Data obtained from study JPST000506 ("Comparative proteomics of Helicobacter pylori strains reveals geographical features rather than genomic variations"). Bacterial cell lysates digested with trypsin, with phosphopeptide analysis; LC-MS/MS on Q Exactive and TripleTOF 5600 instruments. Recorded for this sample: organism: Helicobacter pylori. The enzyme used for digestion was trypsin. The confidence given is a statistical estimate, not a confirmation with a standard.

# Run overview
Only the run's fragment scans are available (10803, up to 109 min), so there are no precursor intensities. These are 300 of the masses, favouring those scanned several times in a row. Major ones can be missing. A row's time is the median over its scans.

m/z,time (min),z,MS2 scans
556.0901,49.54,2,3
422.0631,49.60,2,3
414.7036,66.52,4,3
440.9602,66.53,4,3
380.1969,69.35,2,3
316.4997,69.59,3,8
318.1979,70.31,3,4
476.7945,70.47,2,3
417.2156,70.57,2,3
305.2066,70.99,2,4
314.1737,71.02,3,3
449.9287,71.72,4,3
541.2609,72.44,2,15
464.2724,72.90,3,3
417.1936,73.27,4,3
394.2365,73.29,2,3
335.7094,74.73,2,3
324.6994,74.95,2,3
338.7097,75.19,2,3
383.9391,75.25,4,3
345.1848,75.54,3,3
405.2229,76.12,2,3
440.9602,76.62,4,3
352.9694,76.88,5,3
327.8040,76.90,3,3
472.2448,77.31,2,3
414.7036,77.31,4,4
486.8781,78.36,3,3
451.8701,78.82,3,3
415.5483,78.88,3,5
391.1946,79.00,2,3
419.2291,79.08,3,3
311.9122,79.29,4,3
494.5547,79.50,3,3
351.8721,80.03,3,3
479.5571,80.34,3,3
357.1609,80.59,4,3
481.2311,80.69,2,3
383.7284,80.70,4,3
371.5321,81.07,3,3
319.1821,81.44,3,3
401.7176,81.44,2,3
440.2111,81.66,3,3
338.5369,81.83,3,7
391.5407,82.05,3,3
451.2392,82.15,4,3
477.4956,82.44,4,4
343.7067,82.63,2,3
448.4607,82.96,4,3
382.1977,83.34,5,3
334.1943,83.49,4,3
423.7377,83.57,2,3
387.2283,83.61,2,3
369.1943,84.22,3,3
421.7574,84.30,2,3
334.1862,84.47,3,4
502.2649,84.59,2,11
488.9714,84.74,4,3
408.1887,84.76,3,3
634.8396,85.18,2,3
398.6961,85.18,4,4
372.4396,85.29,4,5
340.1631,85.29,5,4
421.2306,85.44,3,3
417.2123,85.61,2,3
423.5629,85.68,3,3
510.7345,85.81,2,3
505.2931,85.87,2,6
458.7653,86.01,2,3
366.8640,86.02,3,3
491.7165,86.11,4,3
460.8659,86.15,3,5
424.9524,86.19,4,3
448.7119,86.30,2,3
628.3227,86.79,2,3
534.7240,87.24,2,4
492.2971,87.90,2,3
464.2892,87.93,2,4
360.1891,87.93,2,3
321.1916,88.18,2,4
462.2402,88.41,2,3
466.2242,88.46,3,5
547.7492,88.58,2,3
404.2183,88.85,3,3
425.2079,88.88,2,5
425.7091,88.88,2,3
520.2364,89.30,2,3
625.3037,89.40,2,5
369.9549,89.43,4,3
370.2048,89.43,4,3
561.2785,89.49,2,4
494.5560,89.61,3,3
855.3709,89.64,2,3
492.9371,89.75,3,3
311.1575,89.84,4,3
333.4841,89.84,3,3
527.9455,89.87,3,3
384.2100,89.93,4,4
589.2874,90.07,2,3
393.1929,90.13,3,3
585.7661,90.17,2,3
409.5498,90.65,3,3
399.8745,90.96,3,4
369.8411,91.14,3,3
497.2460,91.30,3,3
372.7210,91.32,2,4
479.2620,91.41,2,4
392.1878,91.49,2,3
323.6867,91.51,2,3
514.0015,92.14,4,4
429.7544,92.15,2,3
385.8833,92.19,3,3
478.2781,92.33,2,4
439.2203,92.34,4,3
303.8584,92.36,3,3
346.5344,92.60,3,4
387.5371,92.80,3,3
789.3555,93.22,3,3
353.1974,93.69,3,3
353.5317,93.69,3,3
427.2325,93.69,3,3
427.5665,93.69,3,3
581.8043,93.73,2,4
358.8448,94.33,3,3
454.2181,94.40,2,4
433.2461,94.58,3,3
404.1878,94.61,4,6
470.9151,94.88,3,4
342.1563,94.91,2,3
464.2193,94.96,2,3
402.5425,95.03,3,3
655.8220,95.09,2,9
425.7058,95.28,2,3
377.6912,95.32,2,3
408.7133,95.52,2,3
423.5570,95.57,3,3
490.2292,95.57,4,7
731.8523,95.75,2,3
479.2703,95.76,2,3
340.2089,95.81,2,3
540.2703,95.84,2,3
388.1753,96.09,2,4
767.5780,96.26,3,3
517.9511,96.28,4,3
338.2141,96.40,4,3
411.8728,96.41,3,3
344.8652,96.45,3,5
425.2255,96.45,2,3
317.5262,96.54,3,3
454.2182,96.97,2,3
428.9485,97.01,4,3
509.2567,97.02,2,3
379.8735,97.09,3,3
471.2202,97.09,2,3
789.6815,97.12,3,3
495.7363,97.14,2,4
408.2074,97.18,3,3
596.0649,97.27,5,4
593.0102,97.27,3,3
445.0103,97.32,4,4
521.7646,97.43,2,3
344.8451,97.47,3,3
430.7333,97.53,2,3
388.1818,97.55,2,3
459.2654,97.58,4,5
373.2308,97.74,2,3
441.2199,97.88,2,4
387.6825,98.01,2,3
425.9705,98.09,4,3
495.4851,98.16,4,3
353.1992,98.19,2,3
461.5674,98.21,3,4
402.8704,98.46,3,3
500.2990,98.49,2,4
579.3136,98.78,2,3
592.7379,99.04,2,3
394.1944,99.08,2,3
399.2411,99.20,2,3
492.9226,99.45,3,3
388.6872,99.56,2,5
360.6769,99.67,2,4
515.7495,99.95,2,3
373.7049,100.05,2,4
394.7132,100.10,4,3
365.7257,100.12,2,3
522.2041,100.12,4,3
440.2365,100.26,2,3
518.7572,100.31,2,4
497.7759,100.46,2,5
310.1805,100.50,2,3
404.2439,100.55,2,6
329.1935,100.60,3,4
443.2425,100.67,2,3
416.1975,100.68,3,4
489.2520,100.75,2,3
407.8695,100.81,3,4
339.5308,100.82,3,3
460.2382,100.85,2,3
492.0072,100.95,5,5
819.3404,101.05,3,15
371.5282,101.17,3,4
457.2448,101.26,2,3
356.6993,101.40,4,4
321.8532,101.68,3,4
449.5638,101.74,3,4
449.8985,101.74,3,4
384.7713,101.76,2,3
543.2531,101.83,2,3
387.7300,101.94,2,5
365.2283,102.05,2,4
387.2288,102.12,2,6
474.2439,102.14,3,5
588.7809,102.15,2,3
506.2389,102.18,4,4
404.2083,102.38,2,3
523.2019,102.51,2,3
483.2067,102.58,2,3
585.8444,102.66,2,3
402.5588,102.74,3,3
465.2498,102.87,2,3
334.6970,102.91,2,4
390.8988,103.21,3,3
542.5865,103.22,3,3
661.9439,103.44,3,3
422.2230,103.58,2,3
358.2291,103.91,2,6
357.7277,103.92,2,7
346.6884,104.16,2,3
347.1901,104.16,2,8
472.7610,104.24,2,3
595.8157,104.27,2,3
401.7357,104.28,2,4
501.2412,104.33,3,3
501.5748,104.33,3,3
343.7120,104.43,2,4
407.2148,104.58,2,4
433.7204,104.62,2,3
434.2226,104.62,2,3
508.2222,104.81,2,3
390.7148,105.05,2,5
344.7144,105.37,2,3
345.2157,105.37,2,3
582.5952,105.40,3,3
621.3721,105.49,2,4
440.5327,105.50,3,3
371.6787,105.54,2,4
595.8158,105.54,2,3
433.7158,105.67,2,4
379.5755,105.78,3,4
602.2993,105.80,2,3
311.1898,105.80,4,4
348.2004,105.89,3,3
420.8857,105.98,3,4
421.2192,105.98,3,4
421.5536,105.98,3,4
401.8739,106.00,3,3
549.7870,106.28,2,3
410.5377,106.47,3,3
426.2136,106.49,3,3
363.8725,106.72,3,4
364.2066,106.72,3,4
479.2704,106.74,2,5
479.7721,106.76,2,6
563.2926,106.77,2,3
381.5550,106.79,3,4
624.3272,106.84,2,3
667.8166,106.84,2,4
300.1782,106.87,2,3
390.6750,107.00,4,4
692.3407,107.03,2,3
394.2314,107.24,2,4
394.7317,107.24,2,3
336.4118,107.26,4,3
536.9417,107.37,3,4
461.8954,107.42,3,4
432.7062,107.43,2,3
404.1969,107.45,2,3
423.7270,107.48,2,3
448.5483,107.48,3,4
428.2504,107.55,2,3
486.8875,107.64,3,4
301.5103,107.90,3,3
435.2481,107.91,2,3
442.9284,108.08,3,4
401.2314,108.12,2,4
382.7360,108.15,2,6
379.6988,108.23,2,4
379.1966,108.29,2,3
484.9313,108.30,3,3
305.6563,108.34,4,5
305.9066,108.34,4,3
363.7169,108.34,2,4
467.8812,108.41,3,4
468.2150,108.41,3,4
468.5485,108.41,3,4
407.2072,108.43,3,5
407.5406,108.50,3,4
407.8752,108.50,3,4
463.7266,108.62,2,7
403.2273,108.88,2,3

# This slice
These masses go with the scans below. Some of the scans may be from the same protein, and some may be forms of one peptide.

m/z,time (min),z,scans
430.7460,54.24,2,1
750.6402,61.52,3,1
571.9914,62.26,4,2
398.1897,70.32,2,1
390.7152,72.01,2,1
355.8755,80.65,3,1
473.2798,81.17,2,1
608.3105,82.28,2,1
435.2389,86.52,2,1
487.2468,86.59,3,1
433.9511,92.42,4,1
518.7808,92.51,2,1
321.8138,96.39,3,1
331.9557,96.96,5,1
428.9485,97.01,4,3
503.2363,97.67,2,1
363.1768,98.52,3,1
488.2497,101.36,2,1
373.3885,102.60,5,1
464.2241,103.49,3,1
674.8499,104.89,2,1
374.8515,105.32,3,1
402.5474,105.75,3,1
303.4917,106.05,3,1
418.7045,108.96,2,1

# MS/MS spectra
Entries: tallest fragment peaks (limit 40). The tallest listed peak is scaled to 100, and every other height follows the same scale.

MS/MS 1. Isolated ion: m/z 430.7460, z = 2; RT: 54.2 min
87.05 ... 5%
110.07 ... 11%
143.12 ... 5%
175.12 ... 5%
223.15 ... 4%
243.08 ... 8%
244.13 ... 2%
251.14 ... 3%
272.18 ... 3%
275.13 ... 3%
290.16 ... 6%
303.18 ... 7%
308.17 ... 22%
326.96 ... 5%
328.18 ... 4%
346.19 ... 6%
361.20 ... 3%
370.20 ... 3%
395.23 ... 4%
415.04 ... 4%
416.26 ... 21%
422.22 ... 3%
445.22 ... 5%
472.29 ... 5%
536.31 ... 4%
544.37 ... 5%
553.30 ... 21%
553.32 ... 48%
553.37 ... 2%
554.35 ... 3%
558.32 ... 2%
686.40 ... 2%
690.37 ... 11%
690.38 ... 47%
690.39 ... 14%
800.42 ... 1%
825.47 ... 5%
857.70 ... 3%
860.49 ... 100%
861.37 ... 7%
Peak identities:
ion	m/z
imm H	110.07
a2	143.12
y1	175.12
HH internal	275.13
b3-18	290.16
y2	303.18
b3	308.17
y6^2+	395.23
y3	416.26
b4	445.22
y4-17	536.31
y4	553.32
b5	558.32
y5	690.38
p	860.49
Best candidate: AVHHLQR, probability 0.99
Protein: NADH-quinone oxidoreductase subunit I (nuoI, Q9ZJV9)

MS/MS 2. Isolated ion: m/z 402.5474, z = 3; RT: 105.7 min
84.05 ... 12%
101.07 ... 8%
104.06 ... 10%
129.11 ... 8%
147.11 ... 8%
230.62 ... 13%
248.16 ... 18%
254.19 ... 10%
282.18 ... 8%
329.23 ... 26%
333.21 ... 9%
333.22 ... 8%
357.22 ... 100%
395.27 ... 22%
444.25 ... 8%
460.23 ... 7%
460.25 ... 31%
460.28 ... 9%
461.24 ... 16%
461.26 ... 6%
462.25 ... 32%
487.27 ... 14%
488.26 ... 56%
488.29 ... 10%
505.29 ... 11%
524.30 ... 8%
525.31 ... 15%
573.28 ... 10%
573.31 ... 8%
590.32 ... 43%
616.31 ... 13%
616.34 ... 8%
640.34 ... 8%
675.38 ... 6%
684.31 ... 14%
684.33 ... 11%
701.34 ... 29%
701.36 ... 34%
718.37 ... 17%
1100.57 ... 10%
Peak identities:
ion	m/z
y1	147.11
a3	329.23
y3	333.22
b3	357.22
y4-18	444.25
y4	462.25
b4	488.26
y5-17	573.28
y5	590.32
b5	616.31
y6-17	701.34
y6	718.37
Best candidate: RSLMQQESVK, probability 0.99
Protein: DUF342 domain-containing protein (HG562_04470, A0AAE7P6C7)

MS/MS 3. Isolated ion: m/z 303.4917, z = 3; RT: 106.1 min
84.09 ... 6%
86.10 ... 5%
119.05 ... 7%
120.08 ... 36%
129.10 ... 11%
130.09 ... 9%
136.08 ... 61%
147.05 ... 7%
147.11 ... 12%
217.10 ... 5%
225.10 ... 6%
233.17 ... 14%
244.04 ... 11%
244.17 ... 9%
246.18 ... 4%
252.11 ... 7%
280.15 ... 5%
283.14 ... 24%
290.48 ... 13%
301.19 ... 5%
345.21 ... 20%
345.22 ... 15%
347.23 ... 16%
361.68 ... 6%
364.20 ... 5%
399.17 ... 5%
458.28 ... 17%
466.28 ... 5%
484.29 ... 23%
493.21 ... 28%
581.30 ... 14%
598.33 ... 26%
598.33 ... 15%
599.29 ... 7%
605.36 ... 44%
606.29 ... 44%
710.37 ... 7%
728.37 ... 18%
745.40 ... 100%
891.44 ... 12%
Peak identities:
ion	m/z
imm L/I	86.10
imm F	120.08
y1-18	129.10
y1-17	130.09
imm Y	136.08
y1	147.11
HS internal	225.10
NH internal	252.11
a2	283.14
y3	347.23
y6-18^2+	364.20
y4-18	466.28
y4	484.29
y5-17	581.30
y5	598.33
y6-17	728.37
y6	745.40
Best candidate: YFNHSLK, probability 0.99
Protein: Methionine--tRNA ligase (metG, P56127)

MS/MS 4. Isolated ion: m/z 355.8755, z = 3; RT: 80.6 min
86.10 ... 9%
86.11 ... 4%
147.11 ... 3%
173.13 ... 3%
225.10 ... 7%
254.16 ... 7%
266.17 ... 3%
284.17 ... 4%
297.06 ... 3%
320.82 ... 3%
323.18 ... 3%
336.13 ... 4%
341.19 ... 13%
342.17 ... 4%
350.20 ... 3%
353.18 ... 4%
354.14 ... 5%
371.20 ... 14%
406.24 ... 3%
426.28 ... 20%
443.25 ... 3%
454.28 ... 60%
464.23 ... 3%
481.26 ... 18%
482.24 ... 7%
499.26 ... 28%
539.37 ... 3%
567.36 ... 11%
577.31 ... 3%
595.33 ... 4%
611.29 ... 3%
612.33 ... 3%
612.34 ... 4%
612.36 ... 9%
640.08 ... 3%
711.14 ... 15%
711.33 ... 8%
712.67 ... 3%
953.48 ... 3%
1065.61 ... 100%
Peak identities:
ion	m/z
y1	147.11
b2	254.16
y2	284.17
b3-18	323.18
b3	341.19
p-17^3+	350.20
y3	371.20
y4-17	482.24
y4	499.26
a5	539.37
b5	567.36
y5	612.34
p	1065.61
Best candidate: RPSLIQSHK, probability 0.50; RPSLLQSHK, probability 0.50
Mass alone cannot separate the I and L versions.
Protein: Putative membrane protein insertion efficiency factor (yidD, A0AB74KQC8) (or a close relative)

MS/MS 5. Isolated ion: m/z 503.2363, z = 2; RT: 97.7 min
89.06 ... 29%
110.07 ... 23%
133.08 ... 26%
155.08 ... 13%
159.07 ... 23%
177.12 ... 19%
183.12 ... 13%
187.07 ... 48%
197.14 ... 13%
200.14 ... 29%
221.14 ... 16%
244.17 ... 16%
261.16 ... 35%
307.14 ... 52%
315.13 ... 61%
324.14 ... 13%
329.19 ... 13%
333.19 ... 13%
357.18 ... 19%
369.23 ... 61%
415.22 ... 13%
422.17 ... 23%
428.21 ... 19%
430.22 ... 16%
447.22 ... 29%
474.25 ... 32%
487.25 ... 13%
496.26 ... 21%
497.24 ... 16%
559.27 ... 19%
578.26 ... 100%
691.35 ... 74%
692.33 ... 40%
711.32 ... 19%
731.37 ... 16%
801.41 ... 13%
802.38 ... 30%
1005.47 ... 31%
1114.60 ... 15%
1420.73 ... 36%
Peak identities:
ion	m/z
a2	159.07
b2	187.07
b3	315.13
b4	428.21
y4	447.22
b5	559.27
y5	578.26
y6	691.35
y7-18	801.41
y7-17	802.38
p	1005.47
Best candidate: DAQIMADNK, probability 0.98
Protein: DNA polymerase III subunit alpha (dnaE, Q9ZJF9)

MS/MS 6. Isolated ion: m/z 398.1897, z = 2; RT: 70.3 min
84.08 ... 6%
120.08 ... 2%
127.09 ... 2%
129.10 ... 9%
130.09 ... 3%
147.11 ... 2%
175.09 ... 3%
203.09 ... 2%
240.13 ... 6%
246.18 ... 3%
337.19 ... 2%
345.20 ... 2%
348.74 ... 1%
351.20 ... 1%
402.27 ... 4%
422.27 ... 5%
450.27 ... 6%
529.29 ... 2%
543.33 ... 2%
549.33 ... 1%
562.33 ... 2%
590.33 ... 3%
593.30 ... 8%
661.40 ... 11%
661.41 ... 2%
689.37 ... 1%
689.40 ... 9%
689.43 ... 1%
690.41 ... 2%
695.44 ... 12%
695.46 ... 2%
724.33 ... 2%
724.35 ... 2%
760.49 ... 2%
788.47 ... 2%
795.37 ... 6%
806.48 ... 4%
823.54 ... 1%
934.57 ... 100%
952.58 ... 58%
Peak identities:
ion	m/z
y1-17	130.09
y1	147.11
a2	175.09
b2	203.09
y2	246.18
y5	593.30
y6	724.33
p	795.37
Best candidate: AMM[Oxidation]EAVK, probability 0.90
Protein: Putative peptidyl-prolyl cis-trans isomerase HP_0175 (HP_0175, P56112) (or a close relative)

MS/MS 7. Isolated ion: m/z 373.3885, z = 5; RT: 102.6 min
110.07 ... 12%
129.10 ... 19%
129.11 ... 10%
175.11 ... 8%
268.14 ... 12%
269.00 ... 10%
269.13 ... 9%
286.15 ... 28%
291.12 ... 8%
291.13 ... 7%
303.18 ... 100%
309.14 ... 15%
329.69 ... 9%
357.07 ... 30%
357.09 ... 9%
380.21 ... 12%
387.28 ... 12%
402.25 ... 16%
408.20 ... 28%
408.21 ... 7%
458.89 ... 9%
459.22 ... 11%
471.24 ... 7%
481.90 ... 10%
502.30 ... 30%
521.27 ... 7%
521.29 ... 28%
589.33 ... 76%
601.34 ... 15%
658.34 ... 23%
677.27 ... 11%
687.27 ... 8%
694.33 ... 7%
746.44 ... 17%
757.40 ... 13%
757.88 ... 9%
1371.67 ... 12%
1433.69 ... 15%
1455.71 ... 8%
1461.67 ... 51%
Peak identities:
ion	m/z
imm H	110.07
y2-17	286.15
b3-18	291.12
y2	303.18
b3	309.14
y3	402.25
b4	408.20
b5	521.29
b6	658.34
b7	757.40
y12	1455.71
b13	1461.67
Best candidate: HGNVIHVGERDC[Carbamidomethyl]SVQR, probability 0.90
Protein: Biotin carboxylase (AA977_04950, A0A1A9HET4)

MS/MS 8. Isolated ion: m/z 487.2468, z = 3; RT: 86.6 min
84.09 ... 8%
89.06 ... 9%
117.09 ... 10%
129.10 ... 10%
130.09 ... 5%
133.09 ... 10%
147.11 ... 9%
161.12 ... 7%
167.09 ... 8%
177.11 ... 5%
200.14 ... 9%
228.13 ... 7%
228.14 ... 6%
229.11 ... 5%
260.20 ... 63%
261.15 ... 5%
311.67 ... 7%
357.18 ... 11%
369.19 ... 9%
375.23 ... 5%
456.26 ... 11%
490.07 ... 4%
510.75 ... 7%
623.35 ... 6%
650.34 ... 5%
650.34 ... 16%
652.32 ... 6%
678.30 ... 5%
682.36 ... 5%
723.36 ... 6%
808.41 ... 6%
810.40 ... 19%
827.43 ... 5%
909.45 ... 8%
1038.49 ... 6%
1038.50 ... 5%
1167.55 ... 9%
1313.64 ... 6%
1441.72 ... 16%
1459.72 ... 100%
Peak identities:
ion	m/z
y1-17	130.09
y1	147.11
b2	228.14
b3	357.18
b6^2+	369.19
b4	456.26
b9-18^2+	510.75
b5	650.34
y5	652.32
y6	723.36
b7	808.41
y7	810.40
b8	909.45
b9	1038.50
b11	1313.64
Best candidate: RAEVH[Carbamidomethyl]SATEQFK, probability 0.90
Protein: NADH-quinone oxidoreductase subunit I (nuoI, Q9ZJV9)

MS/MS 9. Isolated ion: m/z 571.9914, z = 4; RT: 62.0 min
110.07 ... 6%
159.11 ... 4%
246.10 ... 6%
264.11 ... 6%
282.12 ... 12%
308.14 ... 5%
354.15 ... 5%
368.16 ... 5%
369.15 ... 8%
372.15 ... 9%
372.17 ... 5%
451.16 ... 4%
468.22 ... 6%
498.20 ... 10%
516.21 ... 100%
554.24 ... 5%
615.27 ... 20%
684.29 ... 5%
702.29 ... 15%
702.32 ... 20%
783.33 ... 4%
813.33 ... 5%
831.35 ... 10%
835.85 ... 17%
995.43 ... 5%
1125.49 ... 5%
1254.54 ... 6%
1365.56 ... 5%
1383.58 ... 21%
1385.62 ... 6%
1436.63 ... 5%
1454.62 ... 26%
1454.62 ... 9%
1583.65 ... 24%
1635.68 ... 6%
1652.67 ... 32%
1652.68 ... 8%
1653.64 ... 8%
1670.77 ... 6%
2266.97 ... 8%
Peak identities:
ion	m/z
imm H	110.07
GSH internal	282.12
y6^2+	308.14
EHT internal	368.16
GSHS internal	369.15
y3	372.15
y5-18	498.20
y5	516.21
b9-18^2+	554.24
y6	615.27
b18^3+	684.29
b13-18^2+	783.33
y8-18	813.33
y8	831.35
b14^2+	835.85
b9	1125.49
b10	1254.54
b11-18	1365.56
b11	1383.58
b12	1454.62
b13	1583.65
b14-18	1652.67
Best candidate: [Carbamidomethyl]-TEHTHSHHTEEAESVGSHSE, probability 0.35; TEHTHSH[Carbamidomethyl]HTEEAESVGSHSE, probability 0.10; TEHTHSHH[Carbamidomethyl]TEEAESVGSHSE, probability 0.10; TEHTH[Carbamidomethyl]SHHTEEAESVGSHSE, probability 0.10
The fragments leave the site open.
Protein: Small ribosomal subunit protein bS6 (rpsF, P56013), if the peptide is right

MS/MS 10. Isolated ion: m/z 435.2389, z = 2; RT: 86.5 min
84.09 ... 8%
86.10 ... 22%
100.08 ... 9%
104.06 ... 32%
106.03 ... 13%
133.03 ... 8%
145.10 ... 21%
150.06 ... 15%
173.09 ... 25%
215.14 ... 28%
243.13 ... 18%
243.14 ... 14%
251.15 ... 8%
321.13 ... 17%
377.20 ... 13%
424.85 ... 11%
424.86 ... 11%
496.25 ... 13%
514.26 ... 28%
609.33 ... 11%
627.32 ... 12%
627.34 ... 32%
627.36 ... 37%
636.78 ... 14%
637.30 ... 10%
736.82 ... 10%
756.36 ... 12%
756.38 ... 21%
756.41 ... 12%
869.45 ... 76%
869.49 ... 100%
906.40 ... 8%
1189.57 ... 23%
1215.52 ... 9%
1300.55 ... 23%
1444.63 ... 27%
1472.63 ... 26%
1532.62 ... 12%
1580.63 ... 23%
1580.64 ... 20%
Peak identities:
ion	m/z
imm L/I	86.10
a2	215.14
b2	243.13
y3	377.20
y4-18	496.25
y4	514.26
y5-18	609.33
y5	627.34
y6	756.38
Best candidate: LEIHTEK, probability 0.75
Protein: Outer membrane protein assembly factor YaeT (A0A6F8EI13), if the peptide is right

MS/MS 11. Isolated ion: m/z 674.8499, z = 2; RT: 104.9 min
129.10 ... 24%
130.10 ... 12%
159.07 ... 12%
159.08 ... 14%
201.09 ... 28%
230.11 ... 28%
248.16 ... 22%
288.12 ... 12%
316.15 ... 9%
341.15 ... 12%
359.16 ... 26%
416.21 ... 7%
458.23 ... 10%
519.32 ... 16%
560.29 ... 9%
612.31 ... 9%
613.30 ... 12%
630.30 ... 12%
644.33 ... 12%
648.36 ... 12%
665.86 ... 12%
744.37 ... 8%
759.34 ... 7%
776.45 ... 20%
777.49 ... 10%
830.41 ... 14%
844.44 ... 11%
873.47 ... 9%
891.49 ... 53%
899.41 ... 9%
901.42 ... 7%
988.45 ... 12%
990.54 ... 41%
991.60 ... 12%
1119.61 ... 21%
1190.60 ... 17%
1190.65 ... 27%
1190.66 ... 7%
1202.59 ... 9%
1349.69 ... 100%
Peak identities:
ion	m/z
AE internal	201.09
b3	230.11
y2	248.16
ESA internal	288.12
b4-18	341.15
b4	359.16
KESA internal	416.21
b5	458.23
y5	519.32
y10^2+	560.29
y6	648.36
p-18^2+	665.86
y7	776.45
y8-18	873.47
y8	891.49
b9-18	899.41
b10	988.45
y9	990.54
y10	1119.61
y11	1190.65
b12	1202.59
Best candidate: SAAEVDKESALTK, probability 0.99
Protein: a variant or close relative of Protein GrpE (grpE, A0AAE7DTC8)

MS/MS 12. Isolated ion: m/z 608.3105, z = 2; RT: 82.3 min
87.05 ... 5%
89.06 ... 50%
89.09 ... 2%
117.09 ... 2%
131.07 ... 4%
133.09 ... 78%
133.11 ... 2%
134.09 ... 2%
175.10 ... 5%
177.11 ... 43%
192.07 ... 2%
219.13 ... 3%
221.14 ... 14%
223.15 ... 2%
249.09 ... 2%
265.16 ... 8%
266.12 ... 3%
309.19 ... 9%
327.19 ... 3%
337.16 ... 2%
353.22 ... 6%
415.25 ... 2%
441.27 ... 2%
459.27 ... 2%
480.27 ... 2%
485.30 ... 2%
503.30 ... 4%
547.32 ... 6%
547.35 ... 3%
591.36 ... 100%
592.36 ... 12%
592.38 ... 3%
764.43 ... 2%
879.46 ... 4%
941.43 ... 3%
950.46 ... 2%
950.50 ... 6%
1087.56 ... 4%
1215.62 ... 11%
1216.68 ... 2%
Peak identities:
ion	m/z
b2	266.12
y5^2+	309.19
b3	337.16
y6	764.43
y7	879.46
b8	941.43
y8	950.50
y9	1087.56
p	1215.62
Best candidate: [Carbamidomethyl]-AHADFENVKK, probability 0.40
Protein: a variant or close relative of Protein GrpE (grpE, A0AAE7DTC8), if the peptide is right

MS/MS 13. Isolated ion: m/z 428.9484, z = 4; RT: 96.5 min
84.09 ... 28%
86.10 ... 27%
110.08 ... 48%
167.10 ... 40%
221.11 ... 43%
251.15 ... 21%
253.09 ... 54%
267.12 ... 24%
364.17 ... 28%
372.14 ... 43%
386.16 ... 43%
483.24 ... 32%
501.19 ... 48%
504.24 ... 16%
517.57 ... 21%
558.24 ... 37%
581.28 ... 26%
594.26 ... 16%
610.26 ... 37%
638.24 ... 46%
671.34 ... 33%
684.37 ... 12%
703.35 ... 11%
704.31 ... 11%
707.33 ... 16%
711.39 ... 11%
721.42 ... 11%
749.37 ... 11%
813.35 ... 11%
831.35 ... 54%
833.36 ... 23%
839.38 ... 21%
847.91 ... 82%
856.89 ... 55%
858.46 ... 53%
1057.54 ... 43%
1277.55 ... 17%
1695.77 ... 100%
Peak identities:
ion	m/z
b2	267.12
y3	364.17
b3-18	386.16
b4-18	501.19
y4	558.24
b5-18	638.24
y5	671.34
y6	831.35
y8	1057.54
Best candidate: EHHDHIIC[Carbamidomethyl]LH[Carbamidomethyl]C[Carbamidomethyl]GK, probability 0.40
Protein: Ferric uptake regulation protein (fur, O25671), if the peptide is right

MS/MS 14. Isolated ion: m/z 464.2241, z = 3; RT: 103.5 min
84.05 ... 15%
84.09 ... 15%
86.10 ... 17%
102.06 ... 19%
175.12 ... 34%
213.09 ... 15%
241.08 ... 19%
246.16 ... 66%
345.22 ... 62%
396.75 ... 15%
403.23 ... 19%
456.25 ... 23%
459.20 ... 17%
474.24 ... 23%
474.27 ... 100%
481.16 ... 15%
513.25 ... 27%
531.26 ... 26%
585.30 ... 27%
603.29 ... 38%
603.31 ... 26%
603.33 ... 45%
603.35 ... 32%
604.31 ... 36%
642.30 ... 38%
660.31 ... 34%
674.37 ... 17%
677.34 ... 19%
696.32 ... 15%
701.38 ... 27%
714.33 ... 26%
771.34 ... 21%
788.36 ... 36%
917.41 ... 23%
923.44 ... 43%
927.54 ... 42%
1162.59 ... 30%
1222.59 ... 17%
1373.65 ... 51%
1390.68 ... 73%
Peak identities:
ion	m/z
y1	175.12
y2	246.16
y3	345.22
y4-18	456.25
y4	474.27
b4-18	513.25
b4	531.26
y5-18	585.30
y5	603.31
b5-18	642.30
b5	660.31
b6-17	771.34
b6	788.36
b7	917.41
Best candidate: C[Carbamidomethyl]KIEEQEEVAR, probability 0.99
Protein: DNA polymerase III subunit alpha (dnaE, Q9ZJF9)

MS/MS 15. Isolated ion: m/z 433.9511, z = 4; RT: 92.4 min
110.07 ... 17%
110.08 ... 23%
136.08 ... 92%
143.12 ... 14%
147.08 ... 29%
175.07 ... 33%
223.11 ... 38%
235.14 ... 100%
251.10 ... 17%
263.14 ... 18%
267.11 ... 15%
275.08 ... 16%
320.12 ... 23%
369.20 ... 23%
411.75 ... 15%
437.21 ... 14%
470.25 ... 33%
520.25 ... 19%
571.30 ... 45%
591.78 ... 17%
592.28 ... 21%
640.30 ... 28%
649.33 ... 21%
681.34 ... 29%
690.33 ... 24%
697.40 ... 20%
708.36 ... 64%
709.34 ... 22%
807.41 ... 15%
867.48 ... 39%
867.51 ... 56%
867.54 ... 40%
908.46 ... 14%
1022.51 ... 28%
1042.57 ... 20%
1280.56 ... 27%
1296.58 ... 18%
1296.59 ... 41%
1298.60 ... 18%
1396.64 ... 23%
Peak identities:
ion	m/z
imm H	110.07
imm Y	136.08
a2	147.08
b2	175.07
SY-28 internal	223.11
SY internal	251.10
NC[Carbamidomethyl] internal	275.08
b3-18	320.12
y3	369.20
b4	437.21
y4	470.25
y13^3+	520.25
y5	571.30
y10^2+	591.78
y10^2+ 13C	592.28
y11-17^2+	640.30
y6-18	690.33
y6	708.36
y7	807.41
y8	908.46
y9	1022.51
y11	1296.59
Best candidate: SSYVNC[Carbamidomethyl]NTVHTTHGR, probability 0.99
Protein: OorB subunit of 2-oxoglutarate:acceptor oxidoreductase (oorB, O68229)

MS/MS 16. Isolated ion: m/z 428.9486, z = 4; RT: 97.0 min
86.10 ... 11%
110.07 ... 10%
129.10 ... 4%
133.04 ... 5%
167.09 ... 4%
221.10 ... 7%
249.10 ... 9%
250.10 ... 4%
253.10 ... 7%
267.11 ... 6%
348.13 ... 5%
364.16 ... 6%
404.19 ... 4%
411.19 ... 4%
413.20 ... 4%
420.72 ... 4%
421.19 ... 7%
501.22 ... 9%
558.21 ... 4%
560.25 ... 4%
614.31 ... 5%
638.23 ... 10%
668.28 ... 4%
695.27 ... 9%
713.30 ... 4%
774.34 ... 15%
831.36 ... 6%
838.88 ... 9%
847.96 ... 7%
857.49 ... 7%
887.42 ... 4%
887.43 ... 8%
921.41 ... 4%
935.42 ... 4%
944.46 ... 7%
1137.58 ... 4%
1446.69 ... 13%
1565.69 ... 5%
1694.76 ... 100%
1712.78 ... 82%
Peak identities:
ion	m/z
imm H	110.07
y1-18	129.10
imm C(cam)	133.04
b2-18	249.10
b2	267.11
b5-18^2+	348.13
y3	364.16
y4	501.22
b4-18	558.21
H[Carbamidomethyl]DHI internal	560.25
y5	614.31
b5-18	695.27
y6	774.34
y7	887.42
y9	1137.58
y11	1446.69
y12-18	1565.69
p	1712.78
Best candidate: EHH[Carbamidomethyl]DHIIC[Carbamidomethyl]LHC[Carbamidomethyl]GK, probability 0.45; EHHDH[Carbamidomethyl]IIC[Carbamidomethyl]LHC[Carbamidomethyl]GK, probability 0.15; EHHD[Carbamidomethyl]HIIC[Carbamidomethyl]LHC[Carbamidomethyl]GK, probability 0.10
The fragments leave the site open.
Protein: Ferric uptake regulation protein (fur, O25671), if the peptide is right

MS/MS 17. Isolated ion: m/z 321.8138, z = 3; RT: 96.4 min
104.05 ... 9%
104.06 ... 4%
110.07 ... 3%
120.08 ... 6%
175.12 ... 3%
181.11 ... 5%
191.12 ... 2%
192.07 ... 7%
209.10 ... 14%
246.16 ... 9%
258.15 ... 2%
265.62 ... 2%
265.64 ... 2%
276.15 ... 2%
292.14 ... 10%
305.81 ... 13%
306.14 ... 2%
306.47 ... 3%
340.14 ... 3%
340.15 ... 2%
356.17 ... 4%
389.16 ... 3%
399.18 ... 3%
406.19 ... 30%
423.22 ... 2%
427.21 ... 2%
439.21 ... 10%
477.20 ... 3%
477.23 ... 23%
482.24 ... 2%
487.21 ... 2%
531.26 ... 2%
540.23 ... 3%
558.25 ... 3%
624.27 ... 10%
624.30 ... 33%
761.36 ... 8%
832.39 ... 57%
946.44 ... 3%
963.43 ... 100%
Peak identities:
ion	m/z
imm M	104.05
imm H	110.07
imm F	120.08
y1	175.12
AH-28 internal	181.11
AH internal	209.10
y2	246.16
b3	340.14
AHF internal	356.17
y3-17	389.16
y3	406.19
y4	477.23
b4	487.21
b5-18	540.23
b5	558.25
y5	624.30
y6	761.36
y7	832.39
p	963.43
Best candidate: MAHFAC[Carbamidomethyl]AR, probability 0.99
Protein: a variant or close relative of Methionine--tRNA ligase (metG, P56127)

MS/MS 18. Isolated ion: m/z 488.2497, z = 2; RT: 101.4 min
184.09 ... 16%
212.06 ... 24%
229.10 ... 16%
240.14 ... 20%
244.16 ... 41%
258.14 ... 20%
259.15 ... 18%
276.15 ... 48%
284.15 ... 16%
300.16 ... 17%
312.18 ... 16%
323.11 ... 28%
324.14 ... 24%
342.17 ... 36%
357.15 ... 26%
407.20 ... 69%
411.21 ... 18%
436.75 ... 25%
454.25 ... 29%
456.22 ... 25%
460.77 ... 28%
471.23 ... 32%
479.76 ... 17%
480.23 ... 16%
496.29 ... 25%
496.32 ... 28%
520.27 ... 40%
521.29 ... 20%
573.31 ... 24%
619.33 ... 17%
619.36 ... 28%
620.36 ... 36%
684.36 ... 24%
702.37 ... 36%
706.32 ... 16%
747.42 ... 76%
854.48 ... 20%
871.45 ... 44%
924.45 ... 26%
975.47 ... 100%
Peak identities:
ion	m/z
b2-17	212.06
b2	229.10
y2-18	258.14
b3	357.15
y3	407.20
b4	456.22
y6	747.42
Best candidate: NNQVIMEK, probability 0.90
Protein: a variant or close relative of DUF342 domain-containing protein (HG562_04470, A0AAE7P6C7)

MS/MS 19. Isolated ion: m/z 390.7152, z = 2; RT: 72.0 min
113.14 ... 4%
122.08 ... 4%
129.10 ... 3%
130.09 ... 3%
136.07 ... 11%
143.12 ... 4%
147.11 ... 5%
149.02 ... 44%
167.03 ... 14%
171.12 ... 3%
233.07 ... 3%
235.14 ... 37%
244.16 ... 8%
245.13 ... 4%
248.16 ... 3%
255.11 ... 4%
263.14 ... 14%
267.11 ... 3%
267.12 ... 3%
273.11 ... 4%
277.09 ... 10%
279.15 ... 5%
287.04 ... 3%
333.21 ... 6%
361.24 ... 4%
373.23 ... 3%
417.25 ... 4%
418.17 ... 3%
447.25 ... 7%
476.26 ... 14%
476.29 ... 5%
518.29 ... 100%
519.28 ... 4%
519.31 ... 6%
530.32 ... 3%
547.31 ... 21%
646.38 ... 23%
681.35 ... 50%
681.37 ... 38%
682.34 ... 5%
Peak identities:
ion	m/z
y1-17	130.09
imm Y	136.07
y1	147.11
a2	235.14
b2-18	245.13
b2	263.14
y3	333.21
y4	447.25
y5	518.29
y6	681.35
Best candidate: VYANSVK, probability 0.99
Protein: DUF342 domain-containing protein (HG562_04470, A0AAE7P6C7)

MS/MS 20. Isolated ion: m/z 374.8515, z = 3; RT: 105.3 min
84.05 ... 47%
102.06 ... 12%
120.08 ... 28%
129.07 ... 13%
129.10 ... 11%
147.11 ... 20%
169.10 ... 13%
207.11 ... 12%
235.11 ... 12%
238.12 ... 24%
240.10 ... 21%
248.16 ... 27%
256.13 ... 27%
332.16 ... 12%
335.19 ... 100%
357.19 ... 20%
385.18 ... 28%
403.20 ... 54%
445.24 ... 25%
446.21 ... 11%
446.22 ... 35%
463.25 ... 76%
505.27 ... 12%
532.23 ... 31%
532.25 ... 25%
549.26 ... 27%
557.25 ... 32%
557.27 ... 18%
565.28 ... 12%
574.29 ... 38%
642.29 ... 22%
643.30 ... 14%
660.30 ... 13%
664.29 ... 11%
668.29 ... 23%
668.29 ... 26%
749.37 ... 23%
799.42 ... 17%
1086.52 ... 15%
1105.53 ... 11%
Peak identities:
ion	m/z
imm F	120.08
y1-18	129.10
y1	147.11
b2	169.10
SF internal	235.11
b3-18	238.12
y2	248.16
b3	256.13
PSF internal	332.16
y3	335.19
b4-18	385.18
b4	403.20
y4-18	445.24
y4-17	446.22
y4	463.25
b5	532.23
y5-17	574.29
b6-18	642.29
b6	660.30
Best candidate: APSFEQQSTK, probability 0.98
Protein: ATP synthase subunit beta (atpD, P55988)

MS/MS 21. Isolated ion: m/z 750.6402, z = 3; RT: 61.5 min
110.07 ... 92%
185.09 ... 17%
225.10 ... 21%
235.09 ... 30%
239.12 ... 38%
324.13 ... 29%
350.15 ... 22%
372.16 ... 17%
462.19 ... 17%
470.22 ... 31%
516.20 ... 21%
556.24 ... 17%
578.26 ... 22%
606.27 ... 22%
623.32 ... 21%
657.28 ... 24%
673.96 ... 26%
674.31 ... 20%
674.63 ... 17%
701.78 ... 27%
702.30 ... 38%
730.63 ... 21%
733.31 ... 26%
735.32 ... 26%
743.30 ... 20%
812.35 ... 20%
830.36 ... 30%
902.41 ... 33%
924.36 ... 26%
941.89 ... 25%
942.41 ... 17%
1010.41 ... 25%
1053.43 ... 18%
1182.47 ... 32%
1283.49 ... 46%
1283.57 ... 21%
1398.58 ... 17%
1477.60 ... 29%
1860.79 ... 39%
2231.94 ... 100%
Peak identities:
ion	m/z
imm H	110.07
y2	235.09
HT internal	239.12
b3-18	350.15
y3	372.16
y5	516.20
b5	606.27
y13-18^2+	701.78
y7	702.30
b7-18	812.35
b7	830.36
y9	924.36
y17^2+	941.89
y18^2+	1010.41
y10	1053.43
y11	1182.47
y12	1283.49
b17-18	1860.79
Best candidate: TEHTHSHHTEEAESVGSHSE + a sodium ion in place of a proton (+21.982 Da) (site open), probability 0.90
Protein: Small ribosomal subunit protein bS6 (rpsF, P56013)

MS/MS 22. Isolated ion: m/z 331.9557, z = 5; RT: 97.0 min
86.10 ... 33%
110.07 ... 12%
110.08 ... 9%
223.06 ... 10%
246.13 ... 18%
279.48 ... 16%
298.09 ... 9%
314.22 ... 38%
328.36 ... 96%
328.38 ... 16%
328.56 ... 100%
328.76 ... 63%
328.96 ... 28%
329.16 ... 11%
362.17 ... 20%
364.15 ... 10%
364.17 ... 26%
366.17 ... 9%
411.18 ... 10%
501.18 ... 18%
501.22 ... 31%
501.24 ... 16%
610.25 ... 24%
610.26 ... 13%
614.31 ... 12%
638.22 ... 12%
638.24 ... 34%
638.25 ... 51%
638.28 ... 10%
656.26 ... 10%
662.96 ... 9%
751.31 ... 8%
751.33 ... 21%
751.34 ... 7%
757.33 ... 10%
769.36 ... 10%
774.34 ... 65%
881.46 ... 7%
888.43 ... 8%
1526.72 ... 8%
Peak identities:
ion	m/z
imm H	110.07
p-18^5+	328.36
p-17^5+	328.56
p-17^5+ 13C	328.76
p-17^5+ 13C2	328.96
p-17^5+ 13C3	329.16
y3	364.17
C[Carbamidomethyl]LH internal	411.18
b4-18	501.18
y4	501.22
y5	614.31
b5-18	638.24
b5	656.26
b6-18	751.33
y6	774.34
y12	1526.72
Best candidate: EHHDHIIC[Carbamidomethyl]LHC[Carbamidomethyl]GK, probability 0.99
Protein: Ferric uptake regulation protein (fur, O25671)

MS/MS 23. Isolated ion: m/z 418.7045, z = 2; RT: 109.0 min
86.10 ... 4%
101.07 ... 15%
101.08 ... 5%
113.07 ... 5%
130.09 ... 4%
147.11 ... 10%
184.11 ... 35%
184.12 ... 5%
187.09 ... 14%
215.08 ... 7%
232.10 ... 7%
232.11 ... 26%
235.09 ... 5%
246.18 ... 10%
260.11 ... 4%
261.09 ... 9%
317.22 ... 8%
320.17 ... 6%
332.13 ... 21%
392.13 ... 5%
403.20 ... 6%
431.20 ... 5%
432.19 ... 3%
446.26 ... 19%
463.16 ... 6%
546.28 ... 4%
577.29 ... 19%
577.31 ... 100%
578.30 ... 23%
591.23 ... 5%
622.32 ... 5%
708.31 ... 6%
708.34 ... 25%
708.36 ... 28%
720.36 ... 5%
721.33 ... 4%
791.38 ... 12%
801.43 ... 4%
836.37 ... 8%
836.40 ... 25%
Peak identities:
ion	m/z
a1	101.07
y1-17	130.09
y1	147.11
a2	232.11
y2	246.18
b2	260.11
y3	317.22
MEA internal	332.13
MME internal	392.13
MEAV internal	431.20
y4	446.26
y5	577.31
b5	591.23
y6	708.34
p	836.40
Best candidate: [Carbamidomethyl]-AMMEAVK, probability 0.85
Protein: Putative peptidyl-prolyl cis-trans isomerase HP_0175 (HP_0175, P56112) (or a close relative)

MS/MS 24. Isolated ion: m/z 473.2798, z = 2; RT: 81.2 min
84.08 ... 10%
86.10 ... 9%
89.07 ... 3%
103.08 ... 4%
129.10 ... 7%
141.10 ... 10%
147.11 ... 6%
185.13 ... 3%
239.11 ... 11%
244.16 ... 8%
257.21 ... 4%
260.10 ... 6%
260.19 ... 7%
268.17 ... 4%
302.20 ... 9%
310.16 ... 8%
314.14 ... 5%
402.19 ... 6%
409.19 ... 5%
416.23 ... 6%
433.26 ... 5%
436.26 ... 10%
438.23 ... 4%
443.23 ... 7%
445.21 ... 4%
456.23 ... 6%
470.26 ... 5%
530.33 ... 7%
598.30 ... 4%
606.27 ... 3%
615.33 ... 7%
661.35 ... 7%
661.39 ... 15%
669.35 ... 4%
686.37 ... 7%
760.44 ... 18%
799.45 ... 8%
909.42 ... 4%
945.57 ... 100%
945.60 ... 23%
Peak identities:
ion	m/z
y1-18	129.10
y2	260.19
b3	416.23
y5	530.33
b5-17	598.30
b5	615.33
b6-17	669.35
b6	686.37
y7	760.44
b7	799.45
Best candidate: [Carbamidomethyl]-KVMQAALK, probability 0.65; K[Carbamidomethyl]VMQAALK, probability 0.20
The fragments leave the site open.
Protein: Small ribosomal subunit protein uS3 (rpsC, P56010)

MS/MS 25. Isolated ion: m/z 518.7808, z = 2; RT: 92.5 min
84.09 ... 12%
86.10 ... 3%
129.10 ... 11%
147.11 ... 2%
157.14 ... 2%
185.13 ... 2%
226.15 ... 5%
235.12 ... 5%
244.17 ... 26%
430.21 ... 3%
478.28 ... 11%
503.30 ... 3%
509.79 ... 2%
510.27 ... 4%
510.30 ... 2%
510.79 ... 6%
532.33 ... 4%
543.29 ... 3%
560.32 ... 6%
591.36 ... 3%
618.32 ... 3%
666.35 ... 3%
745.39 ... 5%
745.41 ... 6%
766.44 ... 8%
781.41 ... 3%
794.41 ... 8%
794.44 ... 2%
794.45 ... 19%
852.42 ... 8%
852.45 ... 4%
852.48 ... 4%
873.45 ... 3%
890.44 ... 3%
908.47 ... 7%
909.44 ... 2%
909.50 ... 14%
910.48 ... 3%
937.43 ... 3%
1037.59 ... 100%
Peak identities:
ion	m/z
y1-18	129.10
y1	147.11
p-18^2+	509.79
p-17^2+	510.27
y6	745.41
b7	890.44
y7	908.47
Best candidate: KYFNHSLK, probability 0.90
Protein: Methionine--tRNA ligase (metG, P56127)

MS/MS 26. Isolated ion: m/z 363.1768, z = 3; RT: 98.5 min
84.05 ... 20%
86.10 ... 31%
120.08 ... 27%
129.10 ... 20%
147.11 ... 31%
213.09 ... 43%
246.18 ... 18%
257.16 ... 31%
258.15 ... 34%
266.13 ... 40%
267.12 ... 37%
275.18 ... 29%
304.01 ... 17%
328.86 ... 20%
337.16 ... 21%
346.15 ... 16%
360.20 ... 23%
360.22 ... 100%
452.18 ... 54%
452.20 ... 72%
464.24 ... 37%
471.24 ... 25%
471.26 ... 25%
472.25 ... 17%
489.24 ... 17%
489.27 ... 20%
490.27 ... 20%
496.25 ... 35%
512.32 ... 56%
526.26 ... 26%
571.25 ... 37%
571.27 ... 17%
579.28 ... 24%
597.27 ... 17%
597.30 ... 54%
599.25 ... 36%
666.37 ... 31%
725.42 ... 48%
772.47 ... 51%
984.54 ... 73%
Peak identities:
ion	m/z
imm F	120.08
y1-18	129.10
y1	147.11
y2	246.18
b2	266.13
b3	337.16
y3	360.22
b4	452.20
y4-18	471.26
y4	489.27
a5	571.27
b5	599.25
Best candidate: [Carbamidomethyl]-AHADFENVK, probability 0.50; AH[Carbamidomethyl]ADFENVK, probability 0.25
The fragments leave the site open.
Protein: a variant or close relative of Protein GrpE (grpE, A0AAE7DTC8), if the peptide is right

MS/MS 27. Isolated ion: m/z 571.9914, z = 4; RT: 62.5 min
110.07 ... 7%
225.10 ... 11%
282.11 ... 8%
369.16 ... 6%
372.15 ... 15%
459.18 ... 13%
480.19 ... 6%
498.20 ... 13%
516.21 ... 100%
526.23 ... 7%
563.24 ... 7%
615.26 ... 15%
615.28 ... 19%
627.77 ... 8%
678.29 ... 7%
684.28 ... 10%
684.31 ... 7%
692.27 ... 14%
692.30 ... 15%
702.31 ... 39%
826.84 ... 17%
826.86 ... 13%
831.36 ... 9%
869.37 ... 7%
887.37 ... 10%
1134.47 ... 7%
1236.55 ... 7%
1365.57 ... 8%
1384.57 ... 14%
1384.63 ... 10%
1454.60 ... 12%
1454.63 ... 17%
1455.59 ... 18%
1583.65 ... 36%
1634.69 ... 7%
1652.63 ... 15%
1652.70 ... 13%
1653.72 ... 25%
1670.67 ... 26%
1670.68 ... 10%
Peak identities:
ion	m/z
imm H	110.07
HS internal	225.10
y3	372.15
y4	459.18
y5-18	498.20
y5	516.21
b4	526.23
b9^2+	563.24
y6	615.28
b10^2+	627.77
b18^3+	684.28
y7-18	684.31
b11^2+	692.30
y7	702.31
b14-18^2+	826.84
b7-18	869.37
b7	887.37
b11-18	1365.57
b12	1454.60
b12 13C	1455.59
b13	1583.65
b14-18	1652.70
b14	1670.68
Best candidate: [Carbamidomethyl]-TEHTHSHHTEEAESVGSHSE, probability 0.65; TEH[Carbamidomethyl]THSHHTEEAESVGSHSE, probability 0.05
The fragments leave the site open.
Protein: Small ribosomal subunit protein bS6 (rpsF, P56013), if the peptide is right

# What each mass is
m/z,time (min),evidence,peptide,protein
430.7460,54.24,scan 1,AVHHLQR,nuoI
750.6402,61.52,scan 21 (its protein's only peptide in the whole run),"TEHTHSHHTEEAESVGSHSE and a sodium ion in place of a proton (+21.982 Da), position not fixed by the fragments",rpsF (rests on one peptide)
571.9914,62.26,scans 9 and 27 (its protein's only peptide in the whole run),[Carbamidomethyl]-TEHTHSHHTEEAESVGSHSE (uncertain),"rpsF, if the peptide is right (rests on one peptide)"
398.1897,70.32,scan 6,AMM[Oxidation]EAVK,HP_0175 (or a close relative)
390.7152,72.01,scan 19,VYANSVK,DUF342 domain-containing protein (A0AAE7P6C7)
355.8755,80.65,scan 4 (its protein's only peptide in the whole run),RPSLIQSHK (I or L uncertain),yidD (or a close relative) (rests on one peptide)
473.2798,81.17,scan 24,[Carbamidomethyl]-KVMQAALK (site uncertain),rpsC
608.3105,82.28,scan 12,[Carbamidomethyl]-AHADFENVKK (only a guess),"a variant or close relative of grpE, if the peptide is right"
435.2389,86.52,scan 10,LEIHTEK (uncertain),"Outer membrane protein assembly factor YaeT (A0A6F8EI13), if the peptide is right"
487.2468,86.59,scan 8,RAEVH[Carbamidomethyl]SATEQFK,nuoI
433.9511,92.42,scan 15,SSYVNC[Carbamidomethyl]NTVHTTHGR,oorB
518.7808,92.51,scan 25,KYFNHSLK,metG
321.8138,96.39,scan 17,MAHFAC[Carbamidomethyl]AR,a variant or close relative of metG
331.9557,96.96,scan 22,EHHDHIIC[Carbamidomethyl]LHC[Carbamidomethyl]GK,fur
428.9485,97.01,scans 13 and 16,EHH[Carbamidomethyl]DHIIC[Carbamidomethyl]LHC[Carbamidomethyl]GK (only a guess),"fur, if the peptide is right"
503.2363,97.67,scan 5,DAQIMADNK,dnaE
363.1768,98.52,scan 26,[Carbamidomethyl]-AHADFENVK (only a guess),"a variant or close relative of grpE, if the peptide is right"
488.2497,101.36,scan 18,NNQVIMEK,a variant or close relative of DUF342 domain-containing protein (A0AAE7P6C7)
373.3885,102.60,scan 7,HGNVIHVGERDC[Carbamidomethyl]SVQR,Biotin carboxylase (A0A1A9HET4)
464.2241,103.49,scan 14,C[Carbamidomethyl]KIEEQEEVAR,dnaE
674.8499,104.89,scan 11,SAAEVDKESALTK,a variant or close relative of grpE
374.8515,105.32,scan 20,APSFEQQSTK,atpD
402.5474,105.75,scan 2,RSLMQQESVK,DUF342 domain-containing protein (A0AAE7P6C7)
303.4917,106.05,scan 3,YFNHSLK,metG
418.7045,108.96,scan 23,[Carbamidomethyl]-AMMEAVK,HP_0175 (or a close relative)

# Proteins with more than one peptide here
- Scans 1 and 8: 2 peptides of NADH-quinone oxidoreductase subunit I (nuoI, Q9ZJV9). These scans cover residues 12-23 and 67-73 of its 220 residues.
- Scans 2, 18 and 19: 3 peptides of DUF342 domain-containing protein (HG562_04470, A0AAE7P6C7) or of its close relatives.
- Scans 3, 17 and 25: 3 peptides of Methionine--tRNA ligase (metG, P56127) or of its close relatives.
- Scans 5 and 14: 2 peptides of DNA polymerase III subunit alpha (dnaE, Q9ZJF9). These scans cover residues 742-750 and 1088-1098 of its 1211 residues.